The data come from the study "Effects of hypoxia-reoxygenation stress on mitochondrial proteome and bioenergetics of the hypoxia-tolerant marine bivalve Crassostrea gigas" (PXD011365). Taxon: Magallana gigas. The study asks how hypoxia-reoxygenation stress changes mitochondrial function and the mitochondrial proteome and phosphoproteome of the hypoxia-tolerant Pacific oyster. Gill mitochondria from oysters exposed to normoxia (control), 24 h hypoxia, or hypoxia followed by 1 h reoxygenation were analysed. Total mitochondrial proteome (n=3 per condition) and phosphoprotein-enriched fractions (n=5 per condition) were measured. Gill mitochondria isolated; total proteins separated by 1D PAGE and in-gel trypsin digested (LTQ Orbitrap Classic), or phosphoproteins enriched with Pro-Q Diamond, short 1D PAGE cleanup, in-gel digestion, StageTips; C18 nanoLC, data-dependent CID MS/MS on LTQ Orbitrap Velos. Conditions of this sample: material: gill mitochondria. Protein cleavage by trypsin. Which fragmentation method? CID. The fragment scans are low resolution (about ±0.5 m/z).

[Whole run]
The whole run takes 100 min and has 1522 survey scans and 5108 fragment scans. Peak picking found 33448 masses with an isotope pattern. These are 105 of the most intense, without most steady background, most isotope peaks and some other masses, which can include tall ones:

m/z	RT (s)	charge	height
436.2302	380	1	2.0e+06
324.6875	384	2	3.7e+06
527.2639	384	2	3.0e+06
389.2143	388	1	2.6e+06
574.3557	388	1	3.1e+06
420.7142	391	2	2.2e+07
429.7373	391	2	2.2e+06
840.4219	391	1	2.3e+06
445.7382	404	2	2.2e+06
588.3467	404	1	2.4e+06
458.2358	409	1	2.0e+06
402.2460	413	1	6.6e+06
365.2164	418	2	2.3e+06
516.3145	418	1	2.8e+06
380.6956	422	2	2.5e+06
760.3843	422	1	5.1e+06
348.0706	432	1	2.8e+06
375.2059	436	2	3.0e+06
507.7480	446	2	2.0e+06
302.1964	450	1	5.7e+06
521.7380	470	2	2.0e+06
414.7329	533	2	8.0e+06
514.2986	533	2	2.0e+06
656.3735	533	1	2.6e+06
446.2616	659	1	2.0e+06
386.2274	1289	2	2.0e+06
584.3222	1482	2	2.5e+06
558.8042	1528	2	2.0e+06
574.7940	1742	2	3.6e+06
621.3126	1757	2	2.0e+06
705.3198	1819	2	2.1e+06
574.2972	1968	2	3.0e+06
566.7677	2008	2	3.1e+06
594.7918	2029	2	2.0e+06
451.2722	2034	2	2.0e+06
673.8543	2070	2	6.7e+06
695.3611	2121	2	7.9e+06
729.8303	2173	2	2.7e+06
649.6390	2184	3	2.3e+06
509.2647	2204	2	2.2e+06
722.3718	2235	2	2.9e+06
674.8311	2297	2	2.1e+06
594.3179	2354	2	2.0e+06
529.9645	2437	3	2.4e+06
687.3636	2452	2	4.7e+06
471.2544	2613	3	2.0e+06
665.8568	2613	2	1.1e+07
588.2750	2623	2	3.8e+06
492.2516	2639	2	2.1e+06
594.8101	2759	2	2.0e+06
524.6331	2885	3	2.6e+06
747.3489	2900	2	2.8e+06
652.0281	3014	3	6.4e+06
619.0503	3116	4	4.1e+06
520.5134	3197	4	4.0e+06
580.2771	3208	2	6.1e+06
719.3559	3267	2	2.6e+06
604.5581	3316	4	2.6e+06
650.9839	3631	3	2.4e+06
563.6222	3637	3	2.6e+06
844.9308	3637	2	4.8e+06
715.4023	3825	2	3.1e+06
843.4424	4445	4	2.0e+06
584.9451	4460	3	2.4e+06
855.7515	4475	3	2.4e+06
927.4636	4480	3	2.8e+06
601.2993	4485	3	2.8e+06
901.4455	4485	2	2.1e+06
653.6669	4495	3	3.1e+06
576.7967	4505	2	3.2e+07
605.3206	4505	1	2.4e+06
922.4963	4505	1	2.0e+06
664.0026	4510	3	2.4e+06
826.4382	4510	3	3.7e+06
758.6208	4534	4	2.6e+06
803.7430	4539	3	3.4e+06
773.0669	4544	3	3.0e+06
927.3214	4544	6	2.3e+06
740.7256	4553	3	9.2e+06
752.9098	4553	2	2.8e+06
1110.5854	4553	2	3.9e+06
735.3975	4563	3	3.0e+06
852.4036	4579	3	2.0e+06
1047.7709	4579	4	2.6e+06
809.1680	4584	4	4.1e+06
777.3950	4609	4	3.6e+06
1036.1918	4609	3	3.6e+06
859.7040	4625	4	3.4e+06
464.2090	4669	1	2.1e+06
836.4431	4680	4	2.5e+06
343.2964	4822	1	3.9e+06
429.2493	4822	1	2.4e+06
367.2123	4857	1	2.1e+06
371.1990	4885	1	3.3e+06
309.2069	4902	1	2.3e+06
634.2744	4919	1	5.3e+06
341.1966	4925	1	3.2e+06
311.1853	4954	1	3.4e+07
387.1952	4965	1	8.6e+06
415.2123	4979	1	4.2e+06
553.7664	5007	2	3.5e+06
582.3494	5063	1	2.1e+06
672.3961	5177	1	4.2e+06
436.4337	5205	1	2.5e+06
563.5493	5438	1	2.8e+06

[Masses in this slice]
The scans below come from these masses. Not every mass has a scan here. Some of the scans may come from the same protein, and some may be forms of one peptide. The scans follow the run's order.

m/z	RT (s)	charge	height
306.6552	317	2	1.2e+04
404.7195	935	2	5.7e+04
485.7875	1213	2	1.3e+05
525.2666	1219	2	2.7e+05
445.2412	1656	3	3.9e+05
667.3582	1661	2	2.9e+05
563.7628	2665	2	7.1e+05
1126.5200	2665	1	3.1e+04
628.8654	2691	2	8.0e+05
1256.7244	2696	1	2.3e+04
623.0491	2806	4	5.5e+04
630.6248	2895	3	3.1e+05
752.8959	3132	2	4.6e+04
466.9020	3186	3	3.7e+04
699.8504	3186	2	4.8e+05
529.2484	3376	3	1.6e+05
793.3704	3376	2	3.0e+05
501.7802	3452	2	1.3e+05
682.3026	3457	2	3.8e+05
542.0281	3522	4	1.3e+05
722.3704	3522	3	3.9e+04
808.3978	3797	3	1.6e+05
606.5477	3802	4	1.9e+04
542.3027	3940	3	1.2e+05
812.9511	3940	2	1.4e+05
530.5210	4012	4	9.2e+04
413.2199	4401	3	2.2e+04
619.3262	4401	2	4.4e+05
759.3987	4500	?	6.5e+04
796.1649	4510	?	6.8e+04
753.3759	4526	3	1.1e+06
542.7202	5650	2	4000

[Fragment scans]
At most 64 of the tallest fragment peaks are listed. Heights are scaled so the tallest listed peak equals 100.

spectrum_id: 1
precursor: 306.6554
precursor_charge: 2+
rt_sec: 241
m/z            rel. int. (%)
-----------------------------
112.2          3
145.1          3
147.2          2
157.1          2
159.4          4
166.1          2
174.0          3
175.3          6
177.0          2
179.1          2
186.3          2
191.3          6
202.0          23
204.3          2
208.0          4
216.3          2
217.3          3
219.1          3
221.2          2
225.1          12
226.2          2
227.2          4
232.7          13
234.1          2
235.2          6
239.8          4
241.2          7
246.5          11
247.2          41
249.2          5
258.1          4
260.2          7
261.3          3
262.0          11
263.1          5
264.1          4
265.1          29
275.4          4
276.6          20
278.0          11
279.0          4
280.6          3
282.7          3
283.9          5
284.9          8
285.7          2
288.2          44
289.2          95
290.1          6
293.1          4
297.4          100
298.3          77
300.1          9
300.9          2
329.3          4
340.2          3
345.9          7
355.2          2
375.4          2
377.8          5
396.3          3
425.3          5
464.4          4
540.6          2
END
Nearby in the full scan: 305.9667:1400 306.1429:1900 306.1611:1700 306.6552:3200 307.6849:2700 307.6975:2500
Candidate: unknown

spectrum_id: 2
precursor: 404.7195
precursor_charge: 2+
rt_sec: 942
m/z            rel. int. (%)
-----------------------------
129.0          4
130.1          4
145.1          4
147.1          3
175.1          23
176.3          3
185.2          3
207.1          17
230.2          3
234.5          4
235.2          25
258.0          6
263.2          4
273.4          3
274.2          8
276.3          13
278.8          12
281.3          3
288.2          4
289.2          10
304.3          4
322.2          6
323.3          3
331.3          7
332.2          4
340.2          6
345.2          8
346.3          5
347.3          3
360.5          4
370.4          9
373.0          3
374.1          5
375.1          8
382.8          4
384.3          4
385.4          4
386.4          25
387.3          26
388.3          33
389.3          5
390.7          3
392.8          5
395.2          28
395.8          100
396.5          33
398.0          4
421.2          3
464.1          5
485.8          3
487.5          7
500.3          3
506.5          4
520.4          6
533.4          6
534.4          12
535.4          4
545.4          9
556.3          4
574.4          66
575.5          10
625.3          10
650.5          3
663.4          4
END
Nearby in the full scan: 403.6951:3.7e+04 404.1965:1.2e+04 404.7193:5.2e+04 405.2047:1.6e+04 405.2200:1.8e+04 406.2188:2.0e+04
Candidate: YASVGGVR
Estimated confidence: almost certain, 99%
Other contenders: nothing close
Peak labels:
175.1 y1
207.1 a2
235.2 b2
274.2 y2
278.8 y6-H2O²⁺
304.3 b3-H2O
322.2 b3
331.3 y3
388.3 y4
389.3 y4 13C
395.8 parent-H2O²⁺
421.2 b4
574.4 y6
575.5 y6 13C

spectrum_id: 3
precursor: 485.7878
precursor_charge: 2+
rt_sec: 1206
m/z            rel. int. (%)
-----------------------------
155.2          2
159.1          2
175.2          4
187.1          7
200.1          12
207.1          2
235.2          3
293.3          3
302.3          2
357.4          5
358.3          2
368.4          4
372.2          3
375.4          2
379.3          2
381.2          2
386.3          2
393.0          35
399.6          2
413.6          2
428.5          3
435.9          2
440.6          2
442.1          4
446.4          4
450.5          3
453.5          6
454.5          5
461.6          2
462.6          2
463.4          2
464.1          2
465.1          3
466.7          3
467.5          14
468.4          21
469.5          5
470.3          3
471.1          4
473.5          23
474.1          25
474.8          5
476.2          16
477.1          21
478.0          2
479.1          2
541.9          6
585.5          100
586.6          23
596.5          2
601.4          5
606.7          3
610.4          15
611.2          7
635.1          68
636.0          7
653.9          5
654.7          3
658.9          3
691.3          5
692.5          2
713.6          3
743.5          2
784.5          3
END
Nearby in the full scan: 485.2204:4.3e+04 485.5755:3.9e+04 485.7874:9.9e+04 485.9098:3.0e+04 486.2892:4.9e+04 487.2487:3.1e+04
Candidate: QEKISIPR
Estimated confidence: more likely than not, 75%
Other contenders: anything else [less likely, 25%]
Peak labels:
175.2 y1
477.1 parent-H2O²⁺
585.5 y5
586.6 y5 13C
713.6 y6

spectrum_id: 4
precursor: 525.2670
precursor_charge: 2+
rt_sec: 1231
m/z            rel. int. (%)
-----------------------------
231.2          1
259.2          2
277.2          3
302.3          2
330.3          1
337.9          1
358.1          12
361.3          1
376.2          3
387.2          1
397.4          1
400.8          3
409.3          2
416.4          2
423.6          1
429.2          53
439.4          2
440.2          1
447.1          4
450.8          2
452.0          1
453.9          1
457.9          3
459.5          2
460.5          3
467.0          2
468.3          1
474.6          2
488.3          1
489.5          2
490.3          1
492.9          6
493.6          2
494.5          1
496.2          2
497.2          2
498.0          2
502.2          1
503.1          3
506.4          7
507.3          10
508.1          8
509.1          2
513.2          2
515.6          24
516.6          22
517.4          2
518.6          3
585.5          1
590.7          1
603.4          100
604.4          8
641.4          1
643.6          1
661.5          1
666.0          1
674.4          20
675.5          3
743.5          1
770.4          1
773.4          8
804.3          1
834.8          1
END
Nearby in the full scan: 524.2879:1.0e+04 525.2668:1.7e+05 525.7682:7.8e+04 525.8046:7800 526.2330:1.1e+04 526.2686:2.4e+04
Candidate: EFVAPSNSAK
Estimated confidence: more likely than not, 80%
Other contenders: anything else [less likely, 20%]
Peak labels:
277.2 b2
358.1 b3-H2O
376.2 b3
429.2 b4-H2O
506.4 y5
603.4 y6
604.4 y6 13C
674.4 y7
675.5 y7 13C
773.4 y8

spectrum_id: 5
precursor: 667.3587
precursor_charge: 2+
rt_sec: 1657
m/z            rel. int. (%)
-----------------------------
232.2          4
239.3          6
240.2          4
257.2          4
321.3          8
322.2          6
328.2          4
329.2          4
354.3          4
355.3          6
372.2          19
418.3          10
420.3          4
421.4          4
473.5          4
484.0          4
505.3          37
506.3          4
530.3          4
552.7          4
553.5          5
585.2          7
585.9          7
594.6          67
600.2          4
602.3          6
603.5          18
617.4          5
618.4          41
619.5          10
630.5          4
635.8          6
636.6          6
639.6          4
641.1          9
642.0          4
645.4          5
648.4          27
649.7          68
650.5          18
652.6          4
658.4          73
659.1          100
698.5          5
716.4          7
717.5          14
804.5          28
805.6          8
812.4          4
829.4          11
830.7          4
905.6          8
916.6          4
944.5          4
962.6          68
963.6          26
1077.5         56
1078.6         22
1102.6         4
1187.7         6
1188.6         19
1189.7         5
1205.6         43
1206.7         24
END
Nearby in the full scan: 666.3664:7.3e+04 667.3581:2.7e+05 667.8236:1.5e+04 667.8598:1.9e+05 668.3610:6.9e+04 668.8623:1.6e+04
Candidate: KQDGTSVISSVGR
Estimated confidence: almost certain, 99%
Other contenders: nothing close
Peak labels:
232.2 y2
239.3 b2-H2O
257.2 b2
354.3 b3-H2O
355.3 b3-NH3
372.2 b3
418.3 y4
505.3 y5
506.3 y5 13C
530.3 b5
594.6 y12-H2O²⁺
603.5 y12²⁺
617.4 b6
618.4 y6
619.5 y6 13C
658.4 parent-H2O²⁺
698.5 b7-H2O
716.4 b7
717.5 y7
804.5 y8
805.6 y8 13C
812.4 b8-NH3
829.4 b8
905.6 y9
916.6 b9
944.5 y10-H2O
962.6 y10
963.6 y10 13C
1077.5 y11
1078.6 y11 13C
1102.6 b11
1187.7 y12-H2O
1188.6 y12-NH3
1189.7 y12-NH3 13C
1205.6 y12
1206.7 y12 13C

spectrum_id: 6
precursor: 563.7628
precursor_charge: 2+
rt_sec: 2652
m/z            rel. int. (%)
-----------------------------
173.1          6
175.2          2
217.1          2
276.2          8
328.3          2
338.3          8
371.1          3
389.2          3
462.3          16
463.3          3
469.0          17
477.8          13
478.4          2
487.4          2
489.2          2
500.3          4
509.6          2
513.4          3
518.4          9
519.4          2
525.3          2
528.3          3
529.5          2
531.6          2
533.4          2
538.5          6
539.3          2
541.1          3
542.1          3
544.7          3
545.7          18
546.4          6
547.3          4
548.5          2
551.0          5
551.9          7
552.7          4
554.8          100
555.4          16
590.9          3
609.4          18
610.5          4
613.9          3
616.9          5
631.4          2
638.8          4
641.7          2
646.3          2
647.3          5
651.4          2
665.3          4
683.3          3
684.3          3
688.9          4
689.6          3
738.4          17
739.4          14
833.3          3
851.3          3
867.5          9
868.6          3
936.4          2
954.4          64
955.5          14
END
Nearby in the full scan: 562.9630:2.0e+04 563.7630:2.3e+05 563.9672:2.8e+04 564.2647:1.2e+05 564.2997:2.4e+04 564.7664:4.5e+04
Candidate: TASEEFWTR
Estimated confidence: almost certain, 99%
Other contenders: nothing close
Peak labels:
173.1 b2
175.2 y1
276.2 y2
371.1 b4-H2O
389.2 b4
462.3 y3
463.3 y3 13C
469.0 y7-H2O²⁺
477.8 y7²⁺
500.3 b5-H2O
518.4 b5
519.4 b5 13C
554.8 parent-H2O²⁺
609.4 y4
610.5 y4 13C
647.3 b6-H2O
665.3 b6
738.4 y5
867.5 y6
868.6 y6 13C
936.4 y7-H2O
954.4 y7
955.5 y7 13C

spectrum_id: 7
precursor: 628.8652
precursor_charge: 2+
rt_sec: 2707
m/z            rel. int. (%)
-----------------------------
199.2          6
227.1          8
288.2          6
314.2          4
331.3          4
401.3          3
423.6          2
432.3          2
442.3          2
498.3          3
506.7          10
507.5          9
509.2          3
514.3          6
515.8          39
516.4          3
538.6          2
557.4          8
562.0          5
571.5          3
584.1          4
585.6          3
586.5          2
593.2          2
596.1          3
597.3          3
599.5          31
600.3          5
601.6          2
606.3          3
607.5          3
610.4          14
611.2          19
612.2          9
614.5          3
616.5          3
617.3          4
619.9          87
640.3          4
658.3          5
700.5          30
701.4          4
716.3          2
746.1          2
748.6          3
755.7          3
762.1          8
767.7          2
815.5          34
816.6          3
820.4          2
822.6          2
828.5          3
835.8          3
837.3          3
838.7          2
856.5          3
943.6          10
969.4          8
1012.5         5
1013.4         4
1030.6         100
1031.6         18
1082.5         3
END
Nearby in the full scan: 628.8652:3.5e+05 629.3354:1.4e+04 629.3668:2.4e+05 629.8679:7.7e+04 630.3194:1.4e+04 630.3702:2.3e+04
Candidate: LIQSESLTPLR
Estimated confidence: highly likely, 90%
Other contenders: nothing close
Peak labels:
199.2 a2
227.1 b2
288.2 y2
442.3 b4
506.7 y9-H2O²⁺
515.8 y9²⁺
571.5 b5
599.5 y5
600.3 y5 13C
619.9 parent-H2O²⁺
640.3 b6-H2O
658.3 b6
815.5 y7
816.6 y7 13C
969.4 b9
1012.5 y9-H2O
1030.6 y9
1031.6 y9 13C

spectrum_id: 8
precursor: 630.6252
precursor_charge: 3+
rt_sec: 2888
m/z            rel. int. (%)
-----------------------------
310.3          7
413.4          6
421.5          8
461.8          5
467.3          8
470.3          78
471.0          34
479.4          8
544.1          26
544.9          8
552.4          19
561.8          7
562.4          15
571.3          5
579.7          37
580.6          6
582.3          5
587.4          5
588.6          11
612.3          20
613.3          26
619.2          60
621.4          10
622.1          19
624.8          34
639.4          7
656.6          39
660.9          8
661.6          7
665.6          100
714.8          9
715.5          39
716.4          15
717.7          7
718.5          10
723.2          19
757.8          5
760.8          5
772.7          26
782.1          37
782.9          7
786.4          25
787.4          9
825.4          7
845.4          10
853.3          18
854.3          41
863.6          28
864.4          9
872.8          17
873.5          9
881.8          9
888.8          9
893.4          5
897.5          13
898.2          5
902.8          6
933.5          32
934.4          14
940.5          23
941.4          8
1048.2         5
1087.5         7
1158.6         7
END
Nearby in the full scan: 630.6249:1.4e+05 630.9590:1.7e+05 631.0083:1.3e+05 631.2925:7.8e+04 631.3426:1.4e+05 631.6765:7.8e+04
Candidate: QGGQREWDFAYNQYK
Estimated confidence: almost certain, 99%
Other contenders: nothing close
Peak labels:
310.3 y2
467.3 y7²⁺
470.3 b8-H2O²⁺
479.4 b8²⁺
544.1 b9-H2O²⁺ or y12-H2O³⁺
552.4 y4
588.6 b10²⁺
624.8 parent-H2O³⁺
639.4 b6-NH3
656.6 b6
660.9 b11-H2O²⁺
715.5 y5
716.4 y5 13C
760.8 y11²⁺
782.1 b13-H2O²⁺
786.4 y6
787.4 y6 13C
853.3 y13²⁺
863.6 b14-H2O²⁺
872.8 b14²⁺ or y14-H2O²⁺
881.8 y14²⁺
933.5 y7
934.4 y7 13C
1087.5 b9-NH3
1158.6 b10-NH3

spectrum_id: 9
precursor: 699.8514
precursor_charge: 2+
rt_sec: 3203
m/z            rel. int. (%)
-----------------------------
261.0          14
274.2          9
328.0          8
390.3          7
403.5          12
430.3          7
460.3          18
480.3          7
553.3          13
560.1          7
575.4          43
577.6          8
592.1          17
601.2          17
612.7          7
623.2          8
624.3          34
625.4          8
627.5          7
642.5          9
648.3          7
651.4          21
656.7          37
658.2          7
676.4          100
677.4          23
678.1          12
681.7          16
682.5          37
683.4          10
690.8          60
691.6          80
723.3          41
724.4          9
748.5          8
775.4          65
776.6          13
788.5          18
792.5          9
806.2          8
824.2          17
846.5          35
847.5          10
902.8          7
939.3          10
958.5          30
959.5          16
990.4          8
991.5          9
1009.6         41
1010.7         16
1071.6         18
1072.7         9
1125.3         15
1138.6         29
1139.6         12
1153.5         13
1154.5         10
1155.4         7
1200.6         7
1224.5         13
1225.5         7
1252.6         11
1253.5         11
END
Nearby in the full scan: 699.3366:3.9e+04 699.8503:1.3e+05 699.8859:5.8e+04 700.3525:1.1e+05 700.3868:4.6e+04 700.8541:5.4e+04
Candidate: FLEYAVTDGEVR
Estimated confidence: almost certain, 99%
Other contenders: nothing close
Peak labels:
274.2 y2
390.3 b3
460.3 y4
553.3 b4
575.4 y5
624.3 b5
625.4 b5 13C
658.2 y6-H2O
676.4 y6
677.4 y6 13C
690.8 parent-H2O²⁺
723.3 b6
724.4 b6 13C
775.4 y7
776.6 y7 13C
846.5 y8
847.5 y8 13C
991.5 y9-H2O
1009.6 y9
1010.7 y9 13C
1138.6 y10
1139.6 y10 13C
1224.5 b11
1225.5 b11 13C

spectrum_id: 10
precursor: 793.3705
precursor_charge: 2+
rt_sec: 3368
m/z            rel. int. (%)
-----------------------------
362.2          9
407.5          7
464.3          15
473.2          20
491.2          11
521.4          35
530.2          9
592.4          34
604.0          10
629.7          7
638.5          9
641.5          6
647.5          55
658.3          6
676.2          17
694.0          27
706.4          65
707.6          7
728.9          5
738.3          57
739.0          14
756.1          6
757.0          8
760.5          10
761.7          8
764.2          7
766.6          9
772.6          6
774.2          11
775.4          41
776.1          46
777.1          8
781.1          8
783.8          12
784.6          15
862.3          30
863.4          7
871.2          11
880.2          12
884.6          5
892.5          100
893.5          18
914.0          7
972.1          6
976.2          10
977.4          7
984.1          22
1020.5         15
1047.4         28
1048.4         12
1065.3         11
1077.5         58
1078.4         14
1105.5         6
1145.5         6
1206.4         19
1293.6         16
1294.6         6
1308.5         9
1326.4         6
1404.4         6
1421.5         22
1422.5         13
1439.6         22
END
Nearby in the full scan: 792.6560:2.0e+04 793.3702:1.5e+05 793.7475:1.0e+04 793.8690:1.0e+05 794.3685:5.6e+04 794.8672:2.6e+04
Candidate: EYSEGQWNAGGFIK
Estimated confidence: almost certain, 99%
Other contenders: nothing close
Peak labels:
362.2 b3-H2O
464.3 y4
491.2 b4-H2O
521.4 y5
592.4 y6
604.0 y11²⁺
638.5 y12-H2O²⁺
647.5 y12²⁺
676.2 b6-H2O
706.4 y7
707.6 y7 13C
728.9 y13²⁺
784.6 parent-H2O²⁺
862.3 b7-H2O
880.2 b7
892.5 y8
893.5 y8 13C
1020.5 y9
1047.4 b9-H2O
1065.3 b9
1077.5 y10
1078.4 y10 13C
1105.5 b10-NH3
1206.4 y11
1293.6 y12
1294.6 y12 13C
1308.5 b12-H2O
1326.4 b12
1439.6 b13

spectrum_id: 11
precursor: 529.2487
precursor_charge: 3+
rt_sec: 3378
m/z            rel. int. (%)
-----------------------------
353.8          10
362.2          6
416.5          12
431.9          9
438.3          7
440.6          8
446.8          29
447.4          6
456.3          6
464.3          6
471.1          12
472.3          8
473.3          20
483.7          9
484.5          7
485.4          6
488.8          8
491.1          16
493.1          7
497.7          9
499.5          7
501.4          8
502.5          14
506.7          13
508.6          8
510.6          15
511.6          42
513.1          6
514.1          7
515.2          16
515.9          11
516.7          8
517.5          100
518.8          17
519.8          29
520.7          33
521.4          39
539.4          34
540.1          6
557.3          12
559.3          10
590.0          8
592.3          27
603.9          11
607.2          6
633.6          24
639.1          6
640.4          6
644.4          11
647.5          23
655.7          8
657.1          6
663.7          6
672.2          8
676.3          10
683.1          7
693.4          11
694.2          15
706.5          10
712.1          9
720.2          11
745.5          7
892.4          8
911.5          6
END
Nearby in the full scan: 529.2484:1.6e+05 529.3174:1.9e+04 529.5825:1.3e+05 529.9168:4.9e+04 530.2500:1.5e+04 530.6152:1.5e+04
Same neutral mass as scan 10, at another charge and at about the same time. Shared peaks include scan 10's y4, y5, y6, y7, y8, y11²⁺ and y12²⁺.
Candidate: EYSEGQWNAGGFIK
Estimated confidence: almost certain, 99%
Other contenders: nothing close
Peak labels:
353.8 y7²⁺
362.2 b3-H2O
440.6 b7²⁺
446.8 y8²⁺
464.3 y4
497.7 b8²⁺
521.4 y5
539.4 y10²⁺
592.3 y6
603.9 y11²⁺
647.5 y12²⁺
676.3 b6-H2O
694.2 b6
706.5 y7
892.4 y8

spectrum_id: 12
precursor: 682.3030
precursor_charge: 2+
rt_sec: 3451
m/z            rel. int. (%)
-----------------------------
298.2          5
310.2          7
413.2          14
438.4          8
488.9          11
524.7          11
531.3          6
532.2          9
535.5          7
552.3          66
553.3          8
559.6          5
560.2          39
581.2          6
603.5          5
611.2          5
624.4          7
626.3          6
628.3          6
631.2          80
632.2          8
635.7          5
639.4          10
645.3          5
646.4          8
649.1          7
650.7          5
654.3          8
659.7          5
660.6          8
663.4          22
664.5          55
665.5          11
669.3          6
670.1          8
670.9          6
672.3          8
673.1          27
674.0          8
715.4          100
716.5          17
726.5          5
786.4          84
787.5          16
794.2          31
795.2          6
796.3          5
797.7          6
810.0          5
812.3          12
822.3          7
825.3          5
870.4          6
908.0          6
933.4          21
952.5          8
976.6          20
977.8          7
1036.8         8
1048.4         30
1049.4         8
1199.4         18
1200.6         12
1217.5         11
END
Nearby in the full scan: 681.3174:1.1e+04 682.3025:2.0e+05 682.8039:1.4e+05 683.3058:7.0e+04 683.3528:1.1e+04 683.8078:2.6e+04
Against scan 8, this peptide measures about 526.26 Da lighter. The peaks in common include that scan's y2, y4, y5, y6 and y7.
Candidate: EWDFAYNQYK
Estimated confidence: almost certain, 99%
Other contenders: nothing close
Peak labels:
298.2 b2-H2O
310.2 y2
413.2 b3-H2O
438.4 y3
524.7 y8²⁺
552.3 y4
553.3 y4 13C
560.2 b4-H2O
631.2 b5-H2O
632.2 b5-H2O 13C
649.1 b5
673.1 parent-H2O²⁺
715.4 y5
716.5 y5 13C
786.4 y6
787.5 y6 13C
794.2 b6-H2O
795.2 b6-H2O 13C
812.3 b6
933.4 y7
1048.4 y8
1049.4 y8 13C
1199.4 b9-H2O
1200.6 b9-H2O 13C
1217.5 b9

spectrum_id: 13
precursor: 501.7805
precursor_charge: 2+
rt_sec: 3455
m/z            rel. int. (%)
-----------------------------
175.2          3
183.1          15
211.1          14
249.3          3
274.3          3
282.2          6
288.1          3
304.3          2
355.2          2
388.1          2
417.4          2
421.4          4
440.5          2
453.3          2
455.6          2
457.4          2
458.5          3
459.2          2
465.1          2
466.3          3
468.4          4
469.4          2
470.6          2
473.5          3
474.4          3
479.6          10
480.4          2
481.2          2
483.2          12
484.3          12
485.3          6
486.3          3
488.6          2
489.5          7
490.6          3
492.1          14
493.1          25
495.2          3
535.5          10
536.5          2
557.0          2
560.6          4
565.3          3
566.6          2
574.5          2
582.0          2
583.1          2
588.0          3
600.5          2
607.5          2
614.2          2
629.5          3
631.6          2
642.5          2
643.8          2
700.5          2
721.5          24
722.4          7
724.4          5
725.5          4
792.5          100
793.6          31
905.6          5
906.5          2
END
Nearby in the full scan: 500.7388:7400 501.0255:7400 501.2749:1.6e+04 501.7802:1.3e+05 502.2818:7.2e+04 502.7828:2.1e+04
Candidate: PIAWNFVR
Estimated confidence: almost certain, 99%
Other contenders: nothing close
Peak labels:
175.2 y1
183.1 a2
211.1 b2
274.3 y2
282.2 b3
421.4 y3
468.4 b4
493.1 parent-H2O²⁺
535.5 y4
536.5 y4 13C
565.3 b5-NH3
721.5 y5
722.4 y5 13C
792.5 y6
793.6 y6 13C
905.6 y7
906.5 y7 13C

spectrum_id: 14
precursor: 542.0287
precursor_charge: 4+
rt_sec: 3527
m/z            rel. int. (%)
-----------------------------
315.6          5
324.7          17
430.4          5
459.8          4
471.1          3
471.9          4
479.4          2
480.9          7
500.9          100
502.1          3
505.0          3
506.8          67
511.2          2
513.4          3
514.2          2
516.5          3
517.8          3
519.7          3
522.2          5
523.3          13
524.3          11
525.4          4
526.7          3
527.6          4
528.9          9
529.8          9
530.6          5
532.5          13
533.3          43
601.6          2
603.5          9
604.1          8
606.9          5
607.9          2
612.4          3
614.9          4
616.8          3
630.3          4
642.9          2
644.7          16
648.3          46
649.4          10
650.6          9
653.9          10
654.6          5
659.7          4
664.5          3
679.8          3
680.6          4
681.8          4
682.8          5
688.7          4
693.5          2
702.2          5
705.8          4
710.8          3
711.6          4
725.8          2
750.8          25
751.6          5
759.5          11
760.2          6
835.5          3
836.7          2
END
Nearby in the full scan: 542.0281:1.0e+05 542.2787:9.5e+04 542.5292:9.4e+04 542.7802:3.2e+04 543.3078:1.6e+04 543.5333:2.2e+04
Candidate: TDKSTDPNTFNVVEWVGKK
Estimated confidence: almost certain, 99%
Other contenders: nothing close
Peak labels:
324.7 b6²⁺
506.8 y13³⁺
533.3 b5
603.5 y10²⁺
648.3 b6
649.4 b6 13C
650.6 y17³⁺
653.9 y11²⁺
759.5 y13²⁺

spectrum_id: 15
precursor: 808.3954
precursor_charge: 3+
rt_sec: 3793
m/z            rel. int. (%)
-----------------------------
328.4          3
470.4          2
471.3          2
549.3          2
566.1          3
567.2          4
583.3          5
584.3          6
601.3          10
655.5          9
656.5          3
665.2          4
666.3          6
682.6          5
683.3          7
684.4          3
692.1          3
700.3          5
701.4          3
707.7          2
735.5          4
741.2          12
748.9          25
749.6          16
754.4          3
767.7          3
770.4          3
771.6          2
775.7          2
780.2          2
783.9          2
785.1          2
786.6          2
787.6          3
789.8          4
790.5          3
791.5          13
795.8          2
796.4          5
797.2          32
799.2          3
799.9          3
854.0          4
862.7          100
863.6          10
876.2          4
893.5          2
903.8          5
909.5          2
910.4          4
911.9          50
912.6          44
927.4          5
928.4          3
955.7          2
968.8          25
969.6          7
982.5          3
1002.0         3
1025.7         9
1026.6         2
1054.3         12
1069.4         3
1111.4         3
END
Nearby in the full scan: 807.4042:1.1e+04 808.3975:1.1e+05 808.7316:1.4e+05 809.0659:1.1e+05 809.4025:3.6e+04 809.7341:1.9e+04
Candidate: DSNGNLVNINNADIQADPFVHR
Estimated confidence: almost certain, 99%
Other contenders: nothing close
Peak labels:
583.3 b6-H2O
584.3 b6-NH3
601.3 b6
655.5 y5
656.5 y5 13C
692.1 y12²⁺
700.3 b7
701.4 b7 13C
741.2 y20³⁺
748.9 y13²⁺
862.7 y15²⁺
909.5 b9-H2O
911.9 y16²⁺
927.4 b9
928.4 b9 13C
968.8 y17²⁺
1025.7 y18²⁺
1054.3 y19²⁺

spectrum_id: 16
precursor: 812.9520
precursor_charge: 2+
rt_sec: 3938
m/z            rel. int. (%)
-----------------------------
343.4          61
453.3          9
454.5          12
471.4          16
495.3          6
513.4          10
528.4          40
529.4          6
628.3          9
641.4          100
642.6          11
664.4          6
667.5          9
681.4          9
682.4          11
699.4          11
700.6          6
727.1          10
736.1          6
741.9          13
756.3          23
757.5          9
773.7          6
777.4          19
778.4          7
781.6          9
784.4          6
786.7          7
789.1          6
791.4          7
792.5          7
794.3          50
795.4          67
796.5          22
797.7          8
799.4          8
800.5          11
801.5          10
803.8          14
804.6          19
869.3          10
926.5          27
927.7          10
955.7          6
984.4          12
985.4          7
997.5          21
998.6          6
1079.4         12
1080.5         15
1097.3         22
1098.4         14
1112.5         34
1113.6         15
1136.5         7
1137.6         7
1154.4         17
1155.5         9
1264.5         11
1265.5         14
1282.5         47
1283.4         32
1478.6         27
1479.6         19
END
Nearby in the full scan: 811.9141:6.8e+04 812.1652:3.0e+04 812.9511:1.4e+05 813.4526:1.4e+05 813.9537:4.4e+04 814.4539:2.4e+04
Candidate: ATLNLDAIGDIGQPVK
Estimated confidence: almost certain, 99%
Other contenders: nothing close
Peak labels:
343.4 y3
453.3 y4-H2O
471.4 y4
495.3 b5-H2O
513.4 b5
528.4 y5
529.4 y5 13C
628.3 b6
641.4 y6
642.6 y6 13C
681.4 b7-H2O
682.4 b7-NH3
699.4 b7
700.6 b7 13C
727.1 y14²⁺
756.3 y7
777.4 y15²⁺
784.4 a8
794.3 b8-H2O
795.4 b8-NH3 or y8-H2O
803.8 parent-H2O²⁺
869.3 b9
926.5 y9
984.4 b10
985.4 b10 13C
997.5 y10
998.6 y10 13C
1079.4 b11-H2O
1080.5 b11-NH3
1097.3 b11
1098.4 b11 13C
1112.5 y11
1113.6 y11 13C
1136.5 b12-H2O
1154.4 b12
1155.5 b12 13C
1264.5 b13-H2O
1265.5 b13-NH3
1282.5 b13
1283.4 b13 13C
1478.6 b15
1479.6 b15 13C

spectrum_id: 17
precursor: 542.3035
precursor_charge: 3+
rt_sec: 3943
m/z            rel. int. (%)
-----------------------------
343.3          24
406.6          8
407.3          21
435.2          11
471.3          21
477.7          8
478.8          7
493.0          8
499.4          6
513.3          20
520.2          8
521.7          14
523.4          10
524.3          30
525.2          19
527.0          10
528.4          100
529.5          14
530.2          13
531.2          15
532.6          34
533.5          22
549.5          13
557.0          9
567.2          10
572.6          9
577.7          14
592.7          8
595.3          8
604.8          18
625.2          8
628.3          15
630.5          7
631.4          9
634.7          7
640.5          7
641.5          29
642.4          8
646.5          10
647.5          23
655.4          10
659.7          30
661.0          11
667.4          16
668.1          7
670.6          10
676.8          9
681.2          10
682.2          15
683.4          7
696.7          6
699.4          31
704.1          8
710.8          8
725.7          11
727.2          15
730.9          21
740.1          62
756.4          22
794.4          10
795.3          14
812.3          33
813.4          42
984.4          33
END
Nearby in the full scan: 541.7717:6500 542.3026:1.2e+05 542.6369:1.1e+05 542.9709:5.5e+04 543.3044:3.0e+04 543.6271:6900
Same neutral mass as scan 16, in a different charge state and at about the same time. Shared peaks include scan 16's b7, b10, y3, y4, y5, y6, y7 and y14²⁺.
Candidate: ATLNLDAIGDIGQPVK
Estimated confidence: almost certain, 99%
Other contenders: nothing close
Peak labels:
343.3 y3
435.2 b9²⁺
471.3 y4
493.0 b10²⁺
499.4 y10²⁺
513.3 b5
528.4 y5
529.5 y5 13C
549.5 b11²⁺
557.0 y11²⁺
628.3 b6
641.5 y6
642.4 y6 13C
670.6 y13²⁺
699.4 b7
727.2 y14²⁺
730.9 b15-H2O²⁺
740.1 b15²⁺
756.4 y7
812.3 b8
813.4 y8
984.4 b10

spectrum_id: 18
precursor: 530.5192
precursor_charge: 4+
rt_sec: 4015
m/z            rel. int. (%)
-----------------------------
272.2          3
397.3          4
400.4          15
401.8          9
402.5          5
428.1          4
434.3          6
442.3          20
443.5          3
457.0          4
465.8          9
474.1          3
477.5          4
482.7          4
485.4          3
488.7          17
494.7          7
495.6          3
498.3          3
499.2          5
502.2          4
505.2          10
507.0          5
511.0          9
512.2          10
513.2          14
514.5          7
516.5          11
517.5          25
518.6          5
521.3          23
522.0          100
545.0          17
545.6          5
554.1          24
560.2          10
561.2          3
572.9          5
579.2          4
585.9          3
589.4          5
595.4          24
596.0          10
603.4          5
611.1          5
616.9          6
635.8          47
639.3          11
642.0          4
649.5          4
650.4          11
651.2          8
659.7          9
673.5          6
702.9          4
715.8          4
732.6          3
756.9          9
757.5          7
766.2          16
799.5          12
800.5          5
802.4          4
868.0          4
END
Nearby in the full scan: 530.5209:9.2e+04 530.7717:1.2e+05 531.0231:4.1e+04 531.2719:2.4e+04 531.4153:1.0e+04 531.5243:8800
Candidate: DHGLTDYQTIRETFGLPR
Estimated confidence: almost certain, 99%
Other contenders: nothing close
Peak labels:
272.2 y2
401.8 b7²⁺
442.3 y4
443.5 y4 13C
465.8 b8²⁺
516.5 b9²⁺
545.0 y9²⁺
560.2 b14³⁺
589.4 y5
595.4 y10²⁺
639.3 b6
659.7 y11²⁺
756.9 b13-H2O²⁺
766.2 b13²⁺
868.0 b15²⁺

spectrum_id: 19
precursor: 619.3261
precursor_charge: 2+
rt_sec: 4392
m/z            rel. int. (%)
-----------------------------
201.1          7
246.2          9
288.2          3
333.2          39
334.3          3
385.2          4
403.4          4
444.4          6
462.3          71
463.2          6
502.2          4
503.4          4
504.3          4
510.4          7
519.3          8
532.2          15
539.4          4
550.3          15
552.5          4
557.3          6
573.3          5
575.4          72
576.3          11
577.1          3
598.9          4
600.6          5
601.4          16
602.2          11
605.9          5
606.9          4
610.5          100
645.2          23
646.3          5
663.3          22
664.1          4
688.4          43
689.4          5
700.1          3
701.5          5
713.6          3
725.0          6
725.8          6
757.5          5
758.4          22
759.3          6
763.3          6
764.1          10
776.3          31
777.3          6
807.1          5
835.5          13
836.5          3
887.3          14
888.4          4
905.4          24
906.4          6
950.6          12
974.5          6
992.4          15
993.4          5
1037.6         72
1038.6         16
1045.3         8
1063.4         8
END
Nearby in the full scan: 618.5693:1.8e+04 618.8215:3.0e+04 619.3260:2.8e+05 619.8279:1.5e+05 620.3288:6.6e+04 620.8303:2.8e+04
Candidate: SLSDFLLESAR
Estimated confidence: almost certain, 99%
Other contenders: nothing close
Peak labels:
201.1 b2
246.2 y2
288.2 b3
333.2 y3
385.2 b4-H2O
403.4 b4
462.3 y4
463.2 y4 13C
519.3 y9²⁺
532.2 b5-H2O
550.3 b5
557.3 y5-H2O
575.4 y5
576.3 y5 13C
610.5 parent-H2O²⁺
663.3 b6
664.1 b6 13C
688.4 y6
689.4 y6 13C
758.4 b7-H2O
759.3 b7-H2O 13C
776.3 b7
777.3 b7 13C
835.5 y7
836.5 y7 13C
905.4 b8
906.4 b8 13C
950.6 y8
974.5 b9-H2O
1037.6 y9
1038.6 y9 13C

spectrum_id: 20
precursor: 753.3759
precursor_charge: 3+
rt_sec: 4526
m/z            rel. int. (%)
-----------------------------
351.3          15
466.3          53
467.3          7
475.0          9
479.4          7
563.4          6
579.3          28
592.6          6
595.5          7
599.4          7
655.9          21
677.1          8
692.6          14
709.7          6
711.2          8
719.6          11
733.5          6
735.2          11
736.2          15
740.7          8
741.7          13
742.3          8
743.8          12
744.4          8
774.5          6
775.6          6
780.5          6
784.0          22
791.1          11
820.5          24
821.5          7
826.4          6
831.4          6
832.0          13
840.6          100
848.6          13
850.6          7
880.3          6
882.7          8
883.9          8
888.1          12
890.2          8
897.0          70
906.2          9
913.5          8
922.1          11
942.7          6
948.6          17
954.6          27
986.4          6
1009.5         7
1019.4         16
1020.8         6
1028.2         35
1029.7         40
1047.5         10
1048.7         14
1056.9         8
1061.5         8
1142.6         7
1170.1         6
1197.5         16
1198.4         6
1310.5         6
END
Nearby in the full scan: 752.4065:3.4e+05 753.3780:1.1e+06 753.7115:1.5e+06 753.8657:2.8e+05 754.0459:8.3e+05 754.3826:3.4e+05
Candidate: SISGAFNNDYQLQQLLDFGK
Estimated confidence: almost certain, 99%
Other contenders: nothing close
Peak labels:
351.3 y3
466.3 y4
467.3 y4 13C
475.0 y8²⁺
563.4 b6
579.3 y5
595.5 y10²⁺
599.4 b11²⁺
655.9 b12²⁺
677.1 y11²⁺
784.0 b14²⁺
820.5 y7
821.5 y7 13C
840.6 b15²⁺
848.6 y14²⁺
888.1 b16-H2O²⁺
897.0 b16²⁺
922.1 y15²⁺
948.6 y8
954.6 b17²⁺
1028.2 b18²⁺
1029.7 y18²⁺
1047.5 b19-H2O²⁺
1061.5 y9
1197.5 b11
1198.4 b11 13C

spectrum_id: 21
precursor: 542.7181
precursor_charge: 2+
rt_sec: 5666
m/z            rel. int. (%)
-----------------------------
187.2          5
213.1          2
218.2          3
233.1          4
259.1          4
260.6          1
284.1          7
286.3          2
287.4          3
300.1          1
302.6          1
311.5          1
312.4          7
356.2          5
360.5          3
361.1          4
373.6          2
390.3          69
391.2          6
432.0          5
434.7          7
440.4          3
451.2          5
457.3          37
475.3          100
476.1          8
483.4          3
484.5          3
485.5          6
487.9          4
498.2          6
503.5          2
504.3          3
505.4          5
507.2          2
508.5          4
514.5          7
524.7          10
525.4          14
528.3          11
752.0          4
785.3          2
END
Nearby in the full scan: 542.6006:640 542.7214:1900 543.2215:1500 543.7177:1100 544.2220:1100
Candidate: not identified

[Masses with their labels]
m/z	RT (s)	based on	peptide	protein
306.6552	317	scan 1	unknown	-
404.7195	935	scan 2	YASVGGVR	NADH-ubiquinone oxidoreductase chain 1 (Q9T7K1)
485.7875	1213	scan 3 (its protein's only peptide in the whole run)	QEKISIPR (uncertain)	Uncharacterized protein (A0A8W8K6M1), if the peptide is right (rests on one peptide)
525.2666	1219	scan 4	EFVAPSNSAK (uncertain)	NADH-ubiquinone oxidoreductase chain 1 (Q9T7K1), if the peptide is right
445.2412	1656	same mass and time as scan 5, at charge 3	KQDGTSVISSVGR	Aminopeptidase N (A0A8W8MFB7)
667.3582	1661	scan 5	KQDGTSVISSVGR	Aminopeptidase N (A0A8W8MFB7)
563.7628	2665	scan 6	TASEEFWTR	Transporter (K1QN64)
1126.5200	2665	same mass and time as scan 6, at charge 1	TASEEFWTR	Transporter (K1QN64)
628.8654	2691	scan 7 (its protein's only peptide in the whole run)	LIQSESLTPLR	Mediator of RNA polymerase II transcription subunit 14 (K1QVG6) (rests on one peptide)
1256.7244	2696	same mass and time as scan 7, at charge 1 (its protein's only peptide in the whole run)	LIQSESLTPLR	Mediator of RNA polymerase II transcription subunit 14 (K1QVG6) (rests on one peptide)
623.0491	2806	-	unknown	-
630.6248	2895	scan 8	QGGQREWDFAYNQYK	Aminopeptidase N (A0A8W8MFB7)
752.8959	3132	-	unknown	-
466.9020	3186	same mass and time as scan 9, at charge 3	FLEYAVTDGEVR	Aminopeptidase N (A0A8W8MFB7)
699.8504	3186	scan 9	FLEYAVTDGEVR	Aminopeptidase N (A0A8W8MFB7)
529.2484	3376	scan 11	EYSEGQWNAGGFIK	Aminopeptidase N (A0A8W8MFB7)
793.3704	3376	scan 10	EYSEGQWNAGGFIK	Aminopeptidase N (A0A8W8MFB7)
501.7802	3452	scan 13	PIAWNFVR	Aminopeptidase N (A0A8W8MFB7)
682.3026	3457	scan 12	EWDFAYNQYK	Aminopeptidase N (A0A8W8MFB7)
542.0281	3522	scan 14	TDKSTDPNTFNVVEWVGKK	NAD(P)H oxidase (H2O2-forming) (A0A8W8MSM9)
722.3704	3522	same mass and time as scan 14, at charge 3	TDKSTDPNTFNVVEWVGKK	NAD(P)H oxidase (H2O2-forming) (A0A8W8MSM9)
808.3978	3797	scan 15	DSNGNLVNINNADIQADPFVHR	NAD(P)H oxidase (H2O2-forming) (A0A8W8MSM9)
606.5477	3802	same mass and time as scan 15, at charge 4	DSNGNLVNINNADIQADPFVHR	NAD(P)H oxidase (H2O2-forming) (A0A8W8MSM9)
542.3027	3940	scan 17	ATLNLDAIGDIGQPVK	NAD(P)H oxidase (H2O2-forming) (A0A8W8MSM9)
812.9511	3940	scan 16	ATLNLDAIGDIGQPVK	NAD(P)H oxidase (H2O2-forming) (A0A8W8MSM9)
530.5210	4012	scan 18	DHGLTDYQTIRETFGLPR	NAD(P)H oxidase (H2O2-forming) (A0A8W8MSM9)
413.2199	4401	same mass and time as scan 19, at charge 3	SLSDFLLESAR	PRA1 family protein (K1Q8N8)
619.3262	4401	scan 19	SLSDFLLESAR	PRA1 family protein (K1Q8N8)
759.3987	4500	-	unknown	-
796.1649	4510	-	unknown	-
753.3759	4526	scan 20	SISGAFNNDYQLQQLLDFGK	Aminopeptidase N (A0A8W8MFB7)
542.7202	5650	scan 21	unknown	-

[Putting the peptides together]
- Scans 5, 8, 9, 10, 11, 12, 13 and 20: 7 peptides of Aminopeptidase N (A0A8W8MFB7, Magallana gigas). These scans cover residues 3524-3538, 3565-3589, 3595-3602 and 3611-3644 of its 3686 residues.
- Scans 14, 15, 16, 17 and 18: 4 peptides of NAD(P)H oxidase (H2O2-forming) (A0A8W8MSM9, Magallana gigas). These scans cover residues 486-503, 618-639, 732-750 and 1039-1054 of its 1627 residues.